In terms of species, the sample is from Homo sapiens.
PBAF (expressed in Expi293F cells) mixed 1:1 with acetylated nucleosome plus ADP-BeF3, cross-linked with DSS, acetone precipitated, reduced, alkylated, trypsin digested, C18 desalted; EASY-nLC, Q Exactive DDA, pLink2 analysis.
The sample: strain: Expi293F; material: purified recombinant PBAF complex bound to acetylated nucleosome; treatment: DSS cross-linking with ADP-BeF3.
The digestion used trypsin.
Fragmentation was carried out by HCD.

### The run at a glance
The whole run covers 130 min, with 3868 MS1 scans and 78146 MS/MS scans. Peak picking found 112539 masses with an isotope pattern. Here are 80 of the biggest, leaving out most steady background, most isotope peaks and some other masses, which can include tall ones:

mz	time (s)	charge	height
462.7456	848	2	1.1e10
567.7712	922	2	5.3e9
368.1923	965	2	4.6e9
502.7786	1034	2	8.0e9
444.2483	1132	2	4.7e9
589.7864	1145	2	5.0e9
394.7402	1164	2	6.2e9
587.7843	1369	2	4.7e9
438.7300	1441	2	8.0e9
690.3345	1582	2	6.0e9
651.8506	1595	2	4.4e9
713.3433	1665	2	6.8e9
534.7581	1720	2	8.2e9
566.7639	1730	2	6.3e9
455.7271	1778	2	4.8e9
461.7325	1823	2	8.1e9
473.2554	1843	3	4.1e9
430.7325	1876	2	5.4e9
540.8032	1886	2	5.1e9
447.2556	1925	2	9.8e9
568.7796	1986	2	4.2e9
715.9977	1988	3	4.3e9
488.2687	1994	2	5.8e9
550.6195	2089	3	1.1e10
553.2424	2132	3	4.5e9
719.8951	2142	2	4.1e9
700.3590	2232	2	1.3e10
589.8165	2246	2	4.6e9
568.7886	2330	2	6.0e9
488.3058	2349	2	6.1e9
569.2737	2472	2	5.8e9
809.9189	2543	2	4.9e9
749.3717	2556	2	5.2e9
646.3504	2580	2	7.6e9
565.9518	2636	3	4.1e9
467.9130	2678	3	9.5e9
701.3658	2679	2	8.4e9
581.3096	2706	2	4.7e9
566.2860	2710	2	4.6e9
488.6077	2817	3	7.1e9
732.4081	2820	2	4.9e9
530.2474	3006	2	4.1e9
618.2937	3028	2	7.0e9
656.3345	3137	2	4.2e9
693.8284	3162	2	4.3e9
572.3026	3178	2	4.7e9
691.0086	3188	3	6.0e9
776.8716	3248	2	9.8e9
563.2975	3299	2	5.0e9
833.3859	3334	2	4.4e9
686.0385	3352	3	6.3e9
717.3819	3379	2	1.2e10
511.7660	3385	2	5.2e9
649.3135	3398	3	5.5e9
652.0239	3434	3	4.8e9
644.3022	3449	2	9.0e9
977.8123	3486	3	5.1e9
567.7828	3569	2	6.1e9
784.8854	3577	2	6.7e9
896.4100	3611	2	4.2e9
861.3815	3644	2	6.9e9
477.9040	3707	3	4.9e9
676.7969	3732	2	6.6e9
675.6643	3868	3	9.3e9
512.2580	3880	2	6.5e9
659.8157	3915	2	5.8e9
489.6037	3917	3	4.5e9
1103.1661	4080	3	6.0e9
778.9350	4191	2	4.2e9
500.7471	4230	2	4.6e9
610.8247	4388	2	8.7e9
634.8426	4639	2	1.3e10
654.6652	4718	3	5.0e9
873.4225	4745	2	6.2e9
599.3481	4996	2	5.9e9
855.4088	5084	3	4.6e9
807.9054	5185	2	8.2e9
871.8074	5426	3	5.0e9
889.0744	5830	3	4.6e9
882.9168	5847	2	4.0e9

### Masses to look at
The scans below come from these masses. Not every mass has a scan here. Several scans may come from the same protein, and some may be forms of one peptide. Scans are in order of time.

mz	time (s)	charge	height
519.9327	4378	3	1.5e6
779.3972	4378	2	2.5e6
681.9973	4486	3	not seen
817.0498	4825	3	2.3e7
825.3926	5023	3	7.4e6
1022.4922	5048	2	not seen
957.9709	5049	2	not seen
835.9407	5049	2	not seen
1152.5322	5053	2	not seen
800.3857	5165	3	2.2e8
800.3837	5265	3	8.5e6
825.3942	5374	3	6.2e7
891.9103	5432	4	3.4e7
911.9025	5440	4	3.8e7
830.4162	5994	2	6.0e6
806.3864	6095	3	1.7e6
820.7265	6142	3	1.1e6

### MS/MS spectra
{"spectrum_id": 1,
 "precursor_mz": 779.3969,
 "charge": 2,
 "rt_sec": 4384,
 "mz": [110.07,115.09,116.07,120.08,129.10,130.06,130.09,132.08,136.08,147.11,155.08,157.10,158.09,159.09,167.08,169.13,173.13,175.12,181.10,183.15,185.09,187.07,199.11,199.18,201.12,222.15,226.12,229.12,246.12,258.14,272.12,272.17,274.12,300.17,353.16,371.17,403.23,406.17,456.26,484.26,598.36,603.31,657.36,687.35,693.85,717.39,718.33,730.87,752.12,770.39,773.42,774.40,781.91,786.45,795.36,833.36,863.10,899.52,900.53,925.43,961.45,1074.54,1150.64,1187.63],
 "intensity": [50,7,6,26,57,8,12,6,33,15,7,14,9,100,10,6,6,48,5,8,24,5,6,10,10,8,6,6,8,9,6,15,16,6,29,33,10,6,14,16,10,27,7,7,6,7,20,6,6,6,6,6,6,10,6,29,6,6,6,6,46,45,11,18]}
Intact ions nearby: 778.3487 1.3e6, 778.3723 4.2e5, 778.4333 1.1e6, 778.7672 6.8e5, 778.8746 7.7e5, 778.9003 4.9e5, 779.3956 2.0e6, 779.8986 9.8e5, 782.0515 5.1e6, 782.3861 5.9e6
Sequences that fit:
1) PSWIIKDDAEVER (99%)
Protein: SWI/SNF-related matrix-associated actin-dependent regulator of chromatin subfamily A member 4 (SMARCA4, P51532) (or a close relative)
Annotated peaks: a2 157.10; y1-NH3 158.09; imm. W 159.09; b2-H2O 167.08; y1 175.12; b2 185.09; int EV-CO 201.12; int EV 229.12; int SW-CO 246.12; int WI-CO 272.17; int SW 274.12; int WI 300.17; b3-H2O 353.16; b3 371.17; y3 403.23; a4 456.26; b4 484.26; y5 603.31; y11 2+ 687.35; y6 718.33; y12 2+ 730.87; parent-H2O 2+ 770.39; y7 833.36; y8 961.45; y9 1074.54; y10 1187.63

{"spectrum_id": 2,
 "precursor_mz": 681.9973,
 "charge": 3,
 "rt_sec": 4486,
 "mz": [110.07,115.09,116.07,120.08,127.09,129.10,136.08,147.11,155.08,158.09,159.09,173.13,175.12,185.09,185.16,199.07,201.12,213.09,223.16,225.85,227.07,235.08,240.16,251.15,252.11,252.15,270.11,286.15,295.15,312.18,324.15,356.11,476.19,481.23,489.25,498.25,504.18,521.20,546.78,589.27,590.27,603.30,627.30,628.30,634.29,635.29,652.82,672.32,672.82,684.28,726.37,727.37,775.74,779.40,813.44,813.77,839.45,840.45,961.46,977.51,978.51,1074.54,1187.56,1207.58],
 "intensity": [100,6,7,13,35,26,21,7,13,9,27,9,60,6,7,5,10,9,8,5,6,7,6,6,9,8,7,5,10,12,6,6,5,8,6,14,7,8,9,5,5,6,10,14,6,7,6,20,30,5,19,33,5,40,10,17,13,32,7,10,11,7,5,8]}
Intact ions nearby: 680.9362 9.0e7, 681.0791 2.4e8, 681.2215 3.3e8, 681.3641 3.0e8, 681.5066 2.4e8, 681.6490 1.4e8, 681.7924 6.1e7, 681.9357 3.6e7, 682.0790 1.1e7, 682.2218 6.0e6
Compared with scan 1, the neutral mass is about 486.19 Da heavier. The peaks in common include scan 1's y1, y5, y8 and y9.
Sequences that fit:
1) EDELPSWIIKDDAEVER (90%)
Protein: SWI/SNF-related matrix-associated actin-dependent regulator of chromatin subfamily A member 4 (SMARCA4, P51532) (or a close relative)
Annotated peaks: y1-NH3 158.09; imm. W 159.09; y1 175.12; b2-H2O 227.07; y2-H2O 286.15; b3-H2O 356.11; y8 2+ 481.23; y5 603.30; y13 2+ 779.40; y8 961.46; y9 1074.54

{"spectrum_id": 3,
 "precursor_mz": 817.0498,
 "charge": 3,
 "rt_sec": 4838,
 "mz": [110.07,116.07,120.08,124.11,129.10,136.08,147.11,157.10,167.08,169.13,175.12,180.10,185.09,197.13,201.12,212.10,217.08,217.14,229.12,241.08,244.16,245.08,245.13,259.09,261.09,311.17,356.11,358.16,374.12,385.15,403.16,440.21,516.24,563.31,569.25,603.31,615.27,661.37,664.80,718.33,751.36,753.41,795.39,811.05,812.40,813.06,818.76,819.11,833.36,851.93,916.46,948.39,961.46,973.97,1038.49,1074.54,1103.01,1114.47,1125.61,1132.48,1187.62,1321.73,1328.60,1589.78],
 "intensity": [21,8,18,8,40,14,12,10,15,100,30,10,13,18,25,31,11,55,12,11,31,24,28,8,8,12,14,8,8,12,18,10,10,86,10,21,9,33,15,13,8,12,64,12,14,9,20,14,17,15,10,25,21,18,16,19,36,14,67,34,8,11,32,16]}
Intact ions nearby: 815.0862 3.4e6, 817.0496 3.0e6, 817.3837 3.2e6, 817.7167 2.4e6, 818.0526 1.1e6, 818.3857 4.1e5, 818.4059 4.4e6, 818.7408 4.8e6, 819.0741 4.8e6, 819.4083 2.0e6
Relative to scan 2, this peptide measures about 405.16 Da heavier. Shared peaks include scan 2's y1, y5, y8 and y9.
Sequences that fit:
1) LMEEDELPSW(diox)IIKDDAEVER (85%)
Protein: SWI/SNF-related matrix-associated actin-dependent regulator of chromatin subfamily A member 4 (SMARCA4, P51532) (or a close relative)
Annotated peaks: y1 175.12; a2 217.14; b2 245.13; int EED-H2O 356.11; int DEL 358.16; int EED 374.12; int PSW(diox)-H2O 385.15; int PSW(diox) 403.16; int LPSW(diox) 516.24; y5 603.31; y6 718.33; y13 2+ 795.39; parent-H2O 3+ 811.05; y7 833.36; y14 2+ 851.93; y15 2+ 916.46; y8 961.46; y16 2+ 973.97; y17 2+ 1038.49; y9 1074.54; y18 2+ 1103.01; y10 1187.62; y13 1589.78

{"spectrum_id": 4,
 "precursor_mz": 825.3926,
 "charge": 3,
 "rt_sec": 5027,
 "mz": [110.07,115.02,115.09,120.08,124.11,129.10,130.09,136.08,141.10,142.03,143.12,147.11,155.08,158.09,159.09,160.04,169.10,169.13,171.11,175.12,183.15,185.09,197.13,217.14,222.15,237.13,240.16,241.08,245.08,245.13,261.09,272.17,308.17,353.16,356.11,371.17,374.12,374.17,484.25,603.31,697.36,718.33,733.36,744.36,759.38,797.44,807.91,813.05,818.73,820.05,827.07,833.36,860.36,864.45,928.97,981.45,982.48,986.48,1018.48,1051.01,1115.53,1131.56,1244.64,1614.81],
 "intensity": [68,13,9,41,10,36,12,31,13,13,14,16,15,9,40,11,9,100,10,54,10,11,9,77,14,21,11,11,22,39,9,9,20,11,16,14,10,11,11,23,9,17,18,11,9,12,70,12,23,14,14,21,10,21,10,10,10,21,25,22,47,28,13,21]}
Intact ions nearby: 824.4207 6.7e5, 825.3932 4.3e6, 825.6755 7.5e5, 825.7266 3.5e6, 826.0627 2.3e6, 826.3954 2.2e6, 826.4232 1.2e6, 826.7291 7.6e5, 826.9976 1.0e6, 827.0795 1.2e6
Compared with scan 3, this peptide measures about 25.03 Da heavier. Recurring here: that scan's b2, y1, y5, y6 and y7. Shifted by that mass, divided by the ion's charge: scan 3's y13 to 1614.81, y13 2+ to 807.91, y14 2+ to 864.45, y15 2+ to 928.97, y16 2+ to 986.48.
Sequences that fit:
1) LMEEDELPSWIIK(cam)DDAEVER (90%)
Protein: SWI/SNF-related matrix-associated actin-dependent regulator of chromatin subfamily A member 4 (SMARCA4, P51532) (or a close relative)
Annotated peaks: y1-NH3 158.09; imm. W 159.09; y1 175.12; int PS 185.09; a2 217.14; int ED 245.08; b2 245.13; int ME 261.09; int PSW-H2O 353.16; int EED-H2O 356.11; int PSW 371.17; int EED 374.12; b3 374.17; int LPSW 484.25; y5 603.31; y6 718.33; y12 2+ 759.38; y13 2+ 807.91; y7 833.36; b7 860.36; y14 2+ 864.45; y15 2+ 928.97; y16 2+ 986.48; y8 1018.48; y17 2+ 1051.01; y18 2+ 1115.53; y9 1131.56; y10 1244.64; y13 1614.81

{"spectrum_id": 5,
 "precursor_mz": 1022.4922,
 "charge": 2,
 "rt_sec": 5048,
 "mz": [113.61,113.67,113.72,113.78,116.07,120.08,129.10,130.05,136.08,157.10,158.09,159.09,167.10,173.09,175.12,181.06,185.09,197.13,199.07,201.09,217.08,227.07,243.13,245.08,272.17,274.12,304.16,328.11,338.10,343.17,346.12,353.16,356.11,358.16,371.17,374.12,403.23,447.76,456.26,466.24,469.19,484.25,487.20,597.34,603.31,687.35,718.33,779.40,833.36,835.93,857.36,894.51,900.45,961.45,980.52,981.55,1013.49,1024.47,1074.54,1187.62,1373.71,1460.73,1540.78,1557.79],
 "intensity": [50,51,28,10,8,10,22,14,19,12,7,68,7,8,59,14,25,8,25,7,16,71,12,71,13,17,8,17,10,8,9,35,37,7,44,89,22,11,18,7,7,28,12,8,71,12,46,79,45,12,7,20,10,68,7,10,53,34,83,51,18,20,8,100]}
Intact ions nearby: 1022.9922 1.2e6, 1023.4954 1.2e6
The same neutral mass as scan 2, in a different charge state, but 9 min later. Shared peaks include scan 2's y1, y5, y8, y9 and y13 2+.
Sequences that fit:
1) EDELPSWIIKDDAEVER (99%)
Protein: SWI/SNF-related matrix-associated actin-dependent regulator of chromatin subfamily A member 4 (SMARCA4, P51532) (or a close relative)
Annotated peaks: int PS-CO 157.10; y1-NH3 158.09; imm. W 159.09; int AE-CO 173.09; y1 175.12; int PS 185.09; int AE 201.09; a2 217.08; b2-H2O 227.07; int EL 243.13; b2 245.08; int SW 274.12; y2 304.16; a3 346.12; int PSW-H2O 353.16; b3-H2O 356.11; int DEL 358.16; int PSW 371.17; b3 374.12; y3 403.23; b4-H2O 469.19; int LPSW 484.25; b4 487.20; int PSWII 597.34; y5 603.31; y11 2+ 687.35; y6 718.33; y13 2+ 779.40; y7 833.36; y14 2+ 835.93; b7 857.36; y8 961.45; parent-H2O 2+ 1013.49; y9 1074.54; y10 1187.62; y11 1373.71; y12 1460.73; y13 1557.79

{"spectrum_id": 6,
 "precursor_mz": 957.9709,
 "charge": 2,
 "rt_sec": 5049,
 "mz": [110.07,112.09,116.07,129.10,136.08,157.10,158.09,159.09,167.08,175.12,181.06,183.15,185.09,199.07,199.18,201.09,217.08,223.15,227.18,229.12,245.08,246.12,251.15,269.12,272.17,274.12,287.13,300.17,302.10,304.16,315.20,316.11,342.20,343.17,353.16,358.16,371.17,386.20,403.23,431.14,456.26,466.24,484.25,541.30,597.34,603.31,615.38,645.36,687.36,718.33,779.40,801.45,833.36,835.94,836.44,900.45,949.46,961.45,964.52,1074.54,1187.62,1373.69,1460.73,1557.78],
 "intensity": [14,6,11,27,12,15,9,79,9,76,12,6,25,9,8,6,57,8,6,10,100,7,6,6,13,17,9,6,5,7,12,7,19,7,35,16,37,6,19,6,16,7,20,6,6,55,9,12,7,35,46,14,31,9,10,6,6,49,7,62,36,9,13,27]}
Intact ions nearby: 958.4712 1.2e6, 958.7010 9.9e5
Compared with scan 5, the neutral mass is about 129.04 Da lighter. The peaks in common include that scan's y9, y10, y11, y11 2+, y12, y13, y13 2+ and y14 2+. Shifted by that mass: scan 5's b3 to 245.08 (b2 here), b4 to 358.16 (b3 here).
Sequences that fit:
1) DELPSWIIKDDAEVER (99%)
Protein: SWI/SNF-related matrix-associated actin-dependent regulator of chromatin subfamily A member 4 (SMARCA4, P51532) (or a close relative)
Annotated peaks: imm. R-NH3 112.09; int PS-CO 157.10; y1-NH3 158.09; imm. W 159.09; int PS-H2O 167.08; y1 175.12; int PS 185.09; int II-CO 199.18; int AE 201.09; a2 217.08; int II 227.18; int EV 229.12; b2 245.08; int SW-CO 246.12; int WI-CO 272.17; int SW 274.12; y2-NH3 287.13; int WI 300.17; int DDA 302.10; y2 304.16; int DAE 316.11; int PSW-H2O 353.16; b3 358.16; int PSW 371.17; y3-NH3 386.20; y3 403.23; int DDAE 431.14; int LPSW 484.25; int PSWII 597.34; y5 603.31; y11 2+ 687.36; y6 718.33; y13 2+ 779.40; y7 833.36; y14 2+ 835.94; y14 2+ 13C 836.44; parent-NH3 2+ 949.46; y8 961.45; y9 1074.54; y10 1187.62; y11 1373.69; y12 1460.73; y13 1557.78

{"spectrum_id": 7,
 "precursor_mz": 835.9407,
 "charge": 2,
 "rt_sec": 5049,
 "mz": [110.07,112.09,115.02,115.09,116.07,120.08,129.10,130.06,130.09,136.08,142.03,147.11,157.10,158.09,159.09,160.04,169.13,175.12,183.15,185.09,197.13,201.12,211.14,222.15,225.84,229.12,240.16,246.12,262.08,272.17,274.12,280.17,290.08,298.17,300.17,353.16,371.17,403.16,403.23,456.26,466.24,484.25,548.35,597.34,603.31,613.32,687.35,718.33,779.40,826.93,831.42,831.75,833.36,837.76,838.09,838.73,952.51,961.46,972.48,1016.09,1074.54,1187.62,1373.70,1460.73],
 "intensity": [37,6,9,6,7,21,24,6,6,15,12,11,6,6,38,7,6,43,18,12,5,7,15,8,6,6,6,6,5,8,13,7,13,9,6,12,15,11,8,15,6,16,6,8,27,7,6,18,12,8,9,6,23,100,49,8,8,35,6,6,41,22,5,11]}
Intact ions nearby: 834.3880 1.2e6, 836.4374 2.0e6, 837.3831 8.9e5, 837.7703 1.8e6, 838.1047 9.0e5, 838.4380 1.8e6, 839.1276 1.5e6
Against scan 1, the neutral mass is about 113.09 Da heavier. Shared peaks include that scan's y3, y5, y6, y7, y8, y9, y10 and y11 2+. Moved by the same mass: scan 1's b2 to 298.17 (b3 here), b3 to 484.25 (b4 here), b4 to 597.34 (b5 here).
Sequences that fit:
1) LPSWIIKDDAEVER (99%)
Protein: SWI/SNF-related matrix-associated actin-dependent regulator of chromatin subfamily A member 4 (SMARCA4, P51532) (or a close relative)
Annotated peaks: imm. R-NH3 112.09; int PS-CO 157.10; y1-NH3 158.09; imm. W 159.09; y1 175.12; a2 183.15; int PS 185.09; int EV-CO 201.12; b2 211.14; int EV 229.12; int SW-CO 246.12; int WI-CO 272.17; int SW 274.12; b3-H2O 280.17; b3 298.17; int WI 300.17; int PSW-H2O 353.16; int PSW 371.17; y3 403.23; a4 456.26; b4-H2O 466.24; b4 484.25; b5 597.34; y5 603.31; y11 2+ 687.35; y6 718.33; y13 2+ 779.40; parent-H2O 2+ 826.93; y7 833.36; y8 961.46; y9 1074.54; y10 1187.62; y11 1373.70; y12 1460.73

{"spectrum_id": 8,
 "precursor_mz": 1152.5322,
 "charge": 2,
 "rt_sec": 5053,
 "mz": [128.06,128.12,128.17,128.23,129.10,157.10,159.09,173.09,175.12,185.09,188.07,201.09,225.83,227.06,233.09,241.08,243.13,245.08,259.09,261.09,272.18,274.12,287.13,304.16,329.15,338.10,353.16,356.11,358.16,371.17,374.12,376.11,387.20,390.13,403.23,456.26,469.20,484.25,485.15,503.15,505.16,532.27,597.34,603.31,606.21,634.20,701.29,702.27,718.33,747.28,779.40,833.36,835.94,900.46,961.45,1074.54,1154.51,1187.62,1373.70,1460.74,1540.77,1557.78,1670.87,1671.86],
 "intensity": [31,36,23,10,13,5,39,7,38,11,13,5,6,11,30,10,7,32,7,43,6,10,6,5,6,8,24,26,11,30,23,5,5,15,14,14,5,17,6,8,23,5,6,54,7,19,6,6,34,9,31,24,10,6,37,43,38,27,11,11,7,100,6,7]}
Relative to scan 4, this peptide measures about 170.11 Da lighter. The peaks in common include scan 4's y1, y5, y6 and y7. Moved by the same mass, divided by the ion's charge: that scan's y9 to 961.45 (y8 here), y10 to 1074.54 (y9 here), y14 2+ to 779.40 (y13 2+ here).
Sequences that fit:
1) MEEDELPSWIIKDDAEVER (99%)
Protein: SWI/SNF-related matrix-associated actin-dependent regulator of chromatin subfamily A member 4 (SMARCA4, P51532) (or a close relative)
Annotated peaks: int PS-CO 157.10; imm. W 159.09; int AE-CO 173.09; y1 175.12; int PS 185.09; int AE 201.09; int ED-H2O 227.06; a2 233.09; int EE-H2O 241.08; int EL 243.13; int ED 245.08; int EE 259.09; b2 261.09; int SW 274.12; y2-NH3 287.13; y2 304.16; int PSW-H2O 353.16; int EED-H2O 356.11; int DEL 358.16; int PSW 371.17; int EED 374.12; int SWI 387.20; b3 390.13; y3 403.23; int LPSW 484.25; b4 505.16; y4 532.27; int PSWII 597.34; y5 603.31; a5 606.21; b5 634.20; y6 718.33; b6 747.28; y13 2+ 779.40; y7 833.36; y14 2+ 835.94; y15 2+ 900.46; y8 961.45; y9 1074.54; y10 1187.62; y11 1373.70; y12 1460.74; y13-NH3 1540.77; y13 1557.78; y14 1670.87

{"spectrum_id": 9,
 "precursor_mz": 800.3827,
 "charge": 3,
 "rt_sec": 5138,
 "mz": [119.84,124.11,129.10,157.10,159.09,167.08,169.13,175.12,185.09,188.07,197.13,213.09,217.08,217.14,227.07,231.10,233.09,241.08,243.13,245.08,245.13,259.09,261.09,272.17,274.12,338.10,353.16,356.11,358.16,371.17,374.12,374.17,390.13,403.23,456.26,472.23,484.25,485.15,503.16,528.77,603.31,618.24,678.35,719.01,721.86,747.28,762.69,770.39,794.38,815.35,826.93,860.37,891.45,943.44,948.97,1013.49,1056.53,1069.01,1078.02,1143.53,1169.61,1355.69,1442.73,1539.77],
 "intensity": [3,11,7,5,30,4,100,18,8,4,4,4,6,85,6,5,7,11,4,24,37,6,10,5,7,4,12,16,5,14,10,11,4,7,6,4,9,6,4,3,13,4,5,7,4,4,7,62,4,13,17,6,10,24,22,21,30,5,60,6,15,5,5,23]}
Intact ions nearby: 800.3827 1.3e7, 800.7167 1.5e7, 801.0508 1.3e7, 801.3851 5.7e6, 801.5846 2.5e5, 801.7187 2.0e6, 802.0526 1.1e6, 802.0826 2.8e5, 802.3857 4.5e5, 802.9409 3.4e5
Sequences that fit:
1) LMEEDELPSWIIKD(-h2o)DAEVER (45%)
2) LMEEDELPSWIIKDD(-h2o)AEVER (45%)
Protein: SWI/SNF-related matrix-associated actin-dependent regulator of chromatin subfamily A member 4 (SMARCA4, P51532) (or a close relative)
Annotated peaks, taking the likeliest candidate: int PS-CO 157.10; imm. W 159.09; int PS-H2O 167.08; y1 175.12; int PS 185.09; int ED-CO 217.08; a2 217.14; int ED-H2O 227.07; int EE-CO 231.10; int ME-CO 233.09; int EE-H2O 241.08; int EL 243.13; int ED 245.08; b2 245.13; int EE 259.09; int ME 261.09; int SW 274.12; int PSW-H2O 353.16; int EED-H2O 356.11; int DEL 358.16; int PSW 371.17; int EED 374.12; b3 374.17; int MEE 390.13; y3 403.23; y8 2+ 472.23; int LPSW 484.25; y9 2+ 528.77; y5 603.31; b5 618.24; y11 2+ 678.35; y18 3+ 719.01; y12 2+ 721.86; b6 747.28; y19 3+ 762.69; y13 2+ 770.39; parent-H2O 3+ 794.38; y7 815.35; y14 2+ 826.93; b7 860.37; y15 2+ 891.45; y8 943.44; y16 2+ 948.97; y17 2+ 1013.49; y9 1056.53; y18-H2O 2+ 1069.01; y18 2+ 1078.02; y19 2+ 1143.53; y10 1169.61; y11 1355.69; y12 1442.73; y13 1539.77

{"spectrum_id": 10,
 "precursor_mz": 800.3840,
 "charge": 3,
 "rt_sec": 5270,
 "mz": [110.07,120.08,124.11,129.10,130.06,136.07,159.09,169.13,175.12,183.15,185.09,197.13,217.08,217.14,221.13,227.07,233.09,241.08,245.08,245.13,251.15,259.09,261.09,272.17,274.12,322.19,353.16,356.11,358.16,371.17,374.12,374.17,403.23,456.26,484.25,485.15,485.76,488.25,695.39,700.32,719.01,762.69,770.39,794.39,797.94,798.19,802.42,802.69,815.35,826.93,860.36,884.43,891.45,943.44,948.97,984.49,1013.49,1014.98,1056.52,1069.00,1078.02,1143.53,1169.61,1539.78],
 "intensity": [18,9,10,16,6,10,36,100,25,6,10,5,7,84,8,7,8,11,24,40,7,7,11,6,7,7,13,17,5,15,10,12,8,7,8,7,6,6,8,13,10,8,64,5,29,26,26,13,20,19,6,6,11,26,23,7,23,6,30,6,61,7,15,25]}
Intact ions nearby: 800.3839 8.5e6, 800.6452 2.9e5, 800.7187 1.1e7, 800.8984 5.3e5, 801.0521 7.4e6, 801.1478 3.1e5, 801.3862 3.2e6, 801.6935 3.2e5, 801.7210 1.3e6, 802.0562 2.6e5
Compared with scan 4, this peptide measures about 75.03 Da lighter. Recurring here: scan 4's b2, b3, b7 and y1. Shifted by that mass, divided by the ion's charge: that scan's y8 to 943.44, y9 to 1056.52, y10 to 1169.61, y13 to 1539.78, y13 2+ to 770.39.
Sequences that fit:
1) LMEEDELPSWIIKDD(-h2o)AEVER (60%)
2) LMEEDELPSWIIKDDAE(-h2o)VER (25%)
Protein: SWI/SNF-related matrix-associated actin-dependent regulator of chromatin subfamily A member 4 (SMARCA4, P51532) (or a close relative)
Annotated peaks, taking the likeliest candidate: imm. W 159.09; y1 175.12; int PS 185.09; int ED-CO 217.08; a2 217.14; int ED-H2O 227.07; int ME-CO 233.09; int EE-H2O 241.08; int ED 245.08; b2 245.13; int EE 259.09; int ME 261.09; int SW 274.12; int PSW-H2O 353.16; int EED-H2O 356.11; int DEL 358.16; int PSW 371.17; int EED 374.12; b3 374.17; y3 403.23; int LPSW 484.25; y6 700.32; y18 3+ 719.01; y19 3+ 762.69; y13 2+ 770.39; parent-H2O 3+ 794.39; y7 815.35; y14 2+ 826.93; b7 860.36; y15 2+ 891.45; y8 943.44; y16 2+ 948.97; y17 2+ 1013.49; y9 1056.52; y18-H2O 2+ 1069.00; y18 2+ 1078.02; y19 2+ 1143.53; y10 1169.61; y13 1539.78

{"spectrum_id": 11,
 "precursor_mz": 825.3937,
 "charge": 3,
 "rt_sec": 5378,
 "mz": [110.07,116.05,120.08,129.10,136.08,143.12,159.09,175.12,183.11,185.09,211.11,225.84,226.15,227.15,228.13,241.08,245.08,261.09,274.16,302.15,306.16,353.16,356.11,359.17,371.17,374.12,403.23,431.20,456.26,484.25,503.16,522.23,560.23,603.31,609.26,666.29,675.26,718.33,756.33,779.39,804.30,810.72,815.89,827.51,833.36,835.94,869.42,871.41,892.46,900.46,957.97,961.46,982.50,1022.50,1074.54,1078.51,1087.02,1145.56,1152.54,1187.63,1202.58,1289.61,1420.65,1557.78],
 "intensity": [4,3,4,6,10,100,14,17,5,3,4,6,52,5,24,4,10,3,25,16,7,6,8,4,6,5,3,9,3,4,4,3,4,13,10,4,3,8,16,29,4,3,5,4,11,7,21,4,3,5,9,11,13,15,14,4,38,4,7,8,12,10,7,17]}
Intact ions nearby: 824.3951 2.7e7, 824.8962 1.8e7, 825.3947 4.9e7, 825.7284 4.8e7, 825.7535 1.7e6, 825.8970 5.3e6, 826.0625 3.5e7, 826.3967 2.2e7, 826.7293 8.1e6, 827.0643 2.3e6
The same precursor as scan 4, but 6 min later. A modification may sit on another residue here, which would move the fragments between the two sites. The peaks in common include that scan's y1, y5, y6 and y7.
Sequences that fit:
1) (cam)-LMEEDELPSWIIKDDAEVER (75%)
Protein: SWI/SNF-related matrix-associated actin-dependent regulator of chromatin subfamily A member 4 (SMARCA4, P51532) (or a close relative), if the peptide is right
Annotated peaks: a1 143.12; imm. W 159.09; y1 175.12; int PS 185.09; int ED 245.08; int ME 261.09; a2 274.16; b2 302.15; int PSW-H2O 353.16; int EED-H2O 356.11; int PSW 371.17; int EED 374.12; y3 403.23; b3 431.20; int LPSW 484.25; b4 560.23; y5 603.31; b5 675.26; y6 718.33; y13 2+ 779.39; b6 804.30; y7 833.36; y14 2+ 835.94; y15 2+ 900.46; y16 2+ 957.97; y8 961.46; y17 2+ 1022.50; y9 1074.54; y18-NH3 2+ 1078.51; y18 2+ 1087.02; y19 2+ 1152.54; y10 1187.63; y13 1557.78

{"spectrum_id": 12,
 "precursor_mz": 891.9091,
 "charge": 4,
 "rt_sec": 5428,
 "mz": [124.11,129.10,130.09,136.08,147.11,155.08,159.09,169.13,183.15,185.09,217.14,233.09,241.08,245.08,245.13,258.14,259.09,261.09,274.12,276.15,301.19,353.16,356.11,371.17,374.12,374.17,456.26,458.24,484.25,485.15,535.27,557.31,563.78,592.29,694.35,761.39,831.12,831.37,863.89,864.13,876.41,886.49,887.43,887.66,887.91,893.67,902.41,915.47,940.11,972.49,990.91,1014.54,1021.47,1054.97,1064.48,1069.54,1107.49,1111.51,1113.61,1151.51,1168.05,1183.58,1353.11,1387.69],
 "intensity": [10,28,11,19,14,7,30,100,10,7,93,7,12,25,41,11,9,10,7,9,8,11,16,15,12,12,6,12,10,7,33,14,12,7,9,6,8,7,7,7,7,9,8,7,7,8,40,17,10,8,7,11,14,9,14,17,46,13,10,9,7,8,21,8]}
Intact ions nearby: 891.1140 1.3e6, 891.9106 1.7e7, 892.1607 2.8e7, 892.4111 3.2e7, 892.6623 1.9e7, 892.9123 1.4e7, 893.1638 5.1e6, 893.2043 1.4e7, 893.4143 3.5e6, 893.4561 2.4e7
Against scan 4, this peptide measures about 1090.45 Da heavier. Recurring here: scan 4's b2 and b3. Moved by the same mass, divided by the ion's charge: that scan's y13 2+ to 1353.11 (y22 2+ here).
Sequences that fit:
1) LMEEDELPSWIIKDDAEVERLTC(cam)EEEEEK (90%)
Protein: SWI/SNF-related matrix-associated actin-dependent regulator of chromatin subfamily A member 4 (SMARCA4, P51532) (or a close relative)
Annotated peaks: y1-H2O 129.10; y1-NH3 130.09; y1 147.11; imm. W 159.09; int PS 185.09; a2 217.14; int ME-CO 233.09; int EE-H2O 241.08; int ED 245.08; b2 245.13; y2-H2O 258.14; int EE 259.09; int ME 261.09; int SW 274.12; y2 276.15; int PSW-H2O 353.16; int EED-H2O 356.11; int PSW 371.17; int EED 374.12; b3 374.17; int LPSW 484.25; y13-H2O 2+ 831.37; parent-NH3 4+ 887.66; parent-NH3 4+ 13C 887.91; y22 3+ 902.41; y23 3+ 940.11; y16 2+ 990.91; y25 3+ 1021.47; y17 2+ 1054.97; y26 3+ 1064.48; y27 3+ 1107.49; y18 2+ 1111.51; y19 2+ 1168.05; y22 2+ 1353.11

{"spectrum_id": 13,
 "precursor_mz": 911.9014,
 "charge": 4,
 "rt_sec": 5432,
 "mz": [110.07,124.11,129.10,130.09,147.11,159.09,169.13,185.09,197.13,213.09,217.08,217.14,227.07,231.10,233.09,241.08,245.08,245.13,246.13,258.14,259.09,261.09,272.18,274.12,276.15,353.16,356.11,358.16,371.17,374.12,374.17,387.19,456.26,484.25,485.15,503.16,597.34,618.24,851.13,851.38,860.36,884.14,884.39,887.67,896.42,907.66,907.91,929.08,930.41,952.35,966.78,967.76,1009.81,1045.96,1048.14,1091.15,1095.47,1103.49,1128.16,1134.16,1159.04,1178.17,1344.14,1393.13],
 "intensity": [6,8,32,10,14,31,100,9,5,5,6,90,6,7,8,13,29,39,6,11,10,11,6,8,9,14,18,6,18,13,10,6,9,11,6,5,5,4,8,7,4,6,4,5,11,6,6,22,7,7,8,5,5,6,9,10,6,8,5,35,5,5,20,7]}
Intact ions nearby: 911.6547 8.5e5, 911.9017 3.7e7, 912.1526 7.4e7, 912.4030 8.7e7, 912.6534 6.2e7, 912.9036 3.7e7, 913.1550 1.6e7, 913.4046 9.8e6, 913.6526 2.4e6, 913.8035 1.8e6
Relative to scan 12, the neutral mass is about 79.97 Da heavier. The peaks in common include that scan's b2, b3, y1 and y2. Moved by the same mass, divided by the ion's charge: scan 12's y22 2+ to 1393.13, y22 3+ to 929.08, y23 3+ to 966.78, y25 3+ to 1048.14, y26 3+ to 1091.15.
Sequences that fit:
1) LMEEDELPSWIIKDDAEVERLT(ph)C(cam)EEEEEK (55%)
2) LMEEDELPS(ph)WIIKDDAEVERLTC(cam)EEEEEK (20%)
Protein: SWI/SNF-related matrix-associated actin-dependent regulator of chromatin subfamily A member 4 (SMARCA4, P51532) (or a close relative), if the peptide is right
Annotated peaks, taking the likeliest candidate: y1-H2O 129.10; y1-NH3 130.09; y1 147.11; imm. W 159.09; int PS 185.09; int ED-CO 217.08; a2 217.14; int ED-H2O 227.07; int EE-CO 231.10; int ME-CO 233.09; int EE-H2O 241.08; int ED 245.08; b2 245.13; y2-H2O 258.14; int EE 259.09; int ME 261.09; int SW 274.12; y2 276.15; int PSW-H2O 353.16; int EED-H2O 356.11; int DEL 358.16; int PSW 371.17; int EED 374.12; b3 374.17; y3-H2O 387.19; int LPSW 484.25; int EEDE 503.16; int PSWII 597.34; b5 618.24; b7 860.36; parent-NH3 4+ 907.66; parent-NH3 4+ 13C 907.91; y22 3+ 929.08; y7 952.35; y23 3+ 966.78; y24 3+ 1009.81; y17-H3PO4 2+ 1045.96; y25 3+ 1048.14; y26 3+ 1091.15; y27 3+ 1134.16; y19-H3PO4 2+ 1159.04; y22-H3PO4 2+ 1344.14; y22 2+ 1393.13

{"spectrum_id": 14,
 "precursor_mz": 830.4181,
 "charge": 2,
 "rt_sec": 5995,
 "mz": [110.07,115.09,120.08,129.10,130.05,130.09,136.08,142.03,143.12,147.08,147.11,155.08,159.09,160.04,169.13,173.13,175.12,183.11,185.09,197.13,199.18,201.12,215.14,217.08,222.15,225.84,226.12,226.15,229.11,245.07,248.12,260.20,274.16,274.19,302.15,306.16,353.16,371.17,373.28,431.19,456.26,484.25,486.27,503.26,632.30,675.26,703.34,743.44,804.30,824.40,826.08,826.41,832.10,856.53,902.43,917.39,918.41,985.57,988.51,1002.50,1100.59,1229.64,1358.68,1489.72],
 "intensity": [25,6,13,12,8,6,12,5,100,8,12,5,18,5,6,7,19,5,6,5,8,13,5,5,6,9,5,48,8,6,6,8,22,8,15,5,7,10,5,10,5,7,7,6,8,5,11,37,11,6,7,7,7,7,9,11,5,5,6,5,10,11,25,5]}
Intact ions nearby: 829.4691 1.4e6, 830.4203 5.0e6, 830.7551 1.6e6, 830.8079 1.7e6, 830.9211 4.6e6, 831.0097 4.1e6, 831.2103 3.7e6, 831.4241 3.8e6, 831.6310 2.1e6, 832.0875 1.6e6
Sequences that fit:
1) (cam)-LMEEDELPSWIIK (80%)
Protein: SWI/SNF-related matrix-associated actin-dependent regulator of chromatin subfamily A member 4 (SMARCA4, P51532) (or a close relative), if the peptide is right
Annotated peaks: y1-H2O 129.10; y1-NH3 130.09; a1 143.12; y1 147.11; imm. W 159.09; int PS 185.09; int ED-CO 217.08; int ED 245.07; y2 260.20; a2 274.16; b2 302.15; int PSW-H2O 353.16; int PSW 371.17; y3 373.28; b3 431.19; int LPSW 484.25; b5 675.26; y6 743.44; b6 804.30; y7 856.53; b7 917.39; y8 985.57; y9 1100.59; y10 1229.64; y11 1358.68; y12 1489.72

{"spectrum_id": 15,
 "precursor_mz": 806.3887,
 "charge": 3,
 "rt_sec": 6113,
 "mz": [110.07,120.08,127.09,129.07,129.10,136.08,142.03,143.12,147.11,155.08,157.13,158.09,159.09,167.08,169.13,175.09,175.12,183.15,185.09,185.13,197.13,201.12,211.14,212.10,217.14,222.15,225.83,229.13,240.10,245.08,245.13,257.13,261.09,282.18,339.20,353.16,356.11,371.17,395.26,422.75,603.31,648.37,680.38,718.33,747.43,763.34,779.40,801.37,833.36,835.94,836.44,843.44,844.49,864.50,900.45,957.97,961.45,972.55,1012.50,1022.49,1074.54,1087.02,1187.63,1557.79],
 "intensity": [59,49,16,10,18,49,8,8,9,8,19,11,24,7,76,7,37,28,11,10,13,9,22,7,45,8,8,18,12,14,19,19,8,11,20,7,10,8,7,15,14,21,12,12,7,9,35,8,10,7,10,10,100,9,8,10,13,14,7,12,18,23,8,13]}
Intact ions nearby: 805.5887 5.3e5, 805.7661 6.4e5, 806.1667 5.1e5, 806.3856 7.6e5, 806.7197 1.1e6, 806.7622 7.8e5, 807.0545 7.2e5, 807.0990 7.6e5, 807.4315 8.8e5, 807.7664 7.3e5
Against scan 4, the neutral mass is about 57.01 Da lighter. The peaks in common include scan 4's b2, y1, y5, y6 and y7. Shifted by that mass, divided by the ion's charge: scan 4's y8 to 961.45, y9 to 1074.54, y10 to 1187.63, y13 to 1557.79, y13 2+ to 779.40.
Sequences that fit:
1) LMEEDELPSWIIKDDAEVER (99%)
Protein: SWI/SNF-related matrix-associated actin-dependent regulator of chromatin subfamily A member 4 (SMARCA4, P51532) (or a close relative)
Annotated peaks: y1-NH3 158.09; imm. W 159.09; y1 175.12; a2 217.14; b2 245.13; int PSW-H2O 353.16; int PSW 371.17; y5 603.31; y6 718.33; y13 2+ 779.40; y7 833.36; y14 2+ 835.94; y14 2+ 13C 836.44; y15 2+ 900.45; y16 2+ 957.97; y8 961.45; y17 2+ 1022.49; y9 1074.54; y18 2+ 1087.02; y10 1187.63; y13 1557.79
Apparently also in the isolation window: AIPLPIQMYYQQQPVSTSVVR, 3+, precursor 806.76. Ions: b2 185.13; b3 282.18; b4 395.26; y6 648.37; y7 747.43; y8 844.49; b8 864.50

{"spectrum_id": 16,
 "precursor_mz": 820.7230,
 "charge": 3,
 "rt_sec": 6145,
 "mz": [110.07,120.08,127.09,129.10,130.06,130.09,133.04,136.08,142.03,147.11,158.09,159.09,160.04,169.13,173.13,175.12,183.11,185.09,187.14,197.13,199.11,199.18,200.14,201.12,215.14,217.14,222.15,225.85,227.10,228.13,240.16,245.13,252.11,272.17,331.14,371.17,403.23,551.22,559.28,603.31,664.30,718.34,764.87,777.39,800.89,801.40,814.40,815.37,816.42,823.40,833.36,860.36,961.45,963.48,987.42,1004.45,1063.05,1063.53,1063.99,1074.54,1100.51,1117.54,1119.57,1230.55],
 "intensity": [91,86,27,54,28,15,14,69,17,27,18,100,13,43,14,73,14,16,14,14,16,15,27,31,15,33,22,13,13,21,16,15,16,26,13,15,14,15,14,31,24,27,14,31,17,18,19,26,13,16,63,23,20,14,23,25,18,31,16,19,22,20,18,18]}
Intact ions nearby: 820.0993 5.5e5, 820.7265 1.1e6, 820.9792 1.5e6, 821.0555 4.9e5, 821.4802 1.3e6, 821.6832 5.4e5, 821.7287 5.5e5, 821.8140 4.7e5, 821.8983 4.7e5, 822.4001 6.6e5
Against scan 4, this peptide measures about 14.01 Da lighter. Shared peaks include that scan's b2, b7, y1, y5, y6 and y7. Shifted by that mass, divided by the ion's charge: that scan's y8 to 1004.45, y9 to 1117.54, y13 2+ to 800.89.
Sequences that fit:
1) LMEEDELPSWIIK(carb)DDAEVER (85%)
Protein: SWI/SNF-related matrix-associated actin-dependent regulator of chromatin subfamily A member 4 (SMARCA4, P51532) (or a close relative)
Annotated peaks: y1-NH3 158.09; imm. W 159.09; y1 175.12; a2 217.14; b2 245.13; int PSW 371.17; y3 403.23; y9 2+ 559.28; y5 603.31; y6 718.34; y13 2+ 800.89; b13 2+ 814.40; y7-H2O 815.37; y7 833.36; b7 860.36; y8-NH3 987.42; y8 1004.45; y9-NH3 1100.51; y9 1117.54; b10 1230.55

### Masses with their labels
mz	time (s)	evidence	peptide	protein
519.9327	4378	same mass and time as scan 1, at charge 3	PSWIIKDDAEVER	SMARCA4 (or a close relative)
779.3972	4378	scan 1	PSWIIKDDAEVER	SMARCA4 (or a close relative)
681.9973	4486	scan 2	EDELPSWIIKDDAEVER	SMARCA4 (or a close relative)
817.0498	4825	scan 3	LMEEDELPSW(diox)IIKDDAEVER	SMARCA4 (or a close relative)
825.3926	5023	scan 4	LMEEDELPSWIIK(cam)DDAEVER	SMARCA4 (or a close relative)
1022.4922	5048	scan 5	EDELPSWIIKDDAEVER	SMARCA4 (or a close relative)
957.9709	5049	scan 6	DELPSWIIKDDAEVER	SMARCA4 (or a close relative)
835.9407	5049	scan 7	LPSWIIKDDAEVER	SMARCA4 (or a close relative)
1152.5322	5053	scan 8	MEEDELPSWIIKDDAEVER	SMARCA4 (or a close relative)
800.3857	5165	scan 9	LMEEDELPSWIIKD(-h2o)DAEVER (site uncertain)	SMARCA4 (or a close relative)
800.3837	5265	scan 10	LMEEDELPSWIIKDD(-h2o)AEVER (site uncertain)	SMARCA4 (or a close relative)
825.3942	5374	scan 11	(cam)-LMEEDELPSWIIKDDAEVER (uncertain)	SMARCA4 (or a close relative), if the peptide is right
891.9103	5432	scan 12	LMEEDELPSWIIKDDAEVERLTC(cam)EEEEEK	SMARCA4 (or a close relative)
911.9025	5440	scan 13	LMEEDELPSWIIKDDAEVERLT(ph)C(cam)EEEEEK (uncertain)	SMARCA4 (or a close relative), if the peptide is right
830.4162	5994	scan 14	(cam)-LMEEDELPSWIIK (uncertain)	SMARCA4 (or a close relative), if the peptide is right
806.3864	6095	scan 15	LMEEDELPSWIIKDDAEVER	SMARCA4 (or a close relative)
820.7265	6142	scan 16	LMEEDELPSWIIK(carb)DDAEVER	SMARCA4 (or a close relative)

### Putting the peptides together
- Scans 1, 2, 3, 4, 5, 6, 7, 8, 9, 10, 12, 15 and 16: 7 peptides of SWI/SNF-related matrix-associated actin-dependent regulator of chromatin subfamily A member 4 (SMARCA4, P51532). These scans cover residues 1337-1365 of its 1647 residues. Each could also come from a close relative. Scans 11, 13 and 14 may belong here too.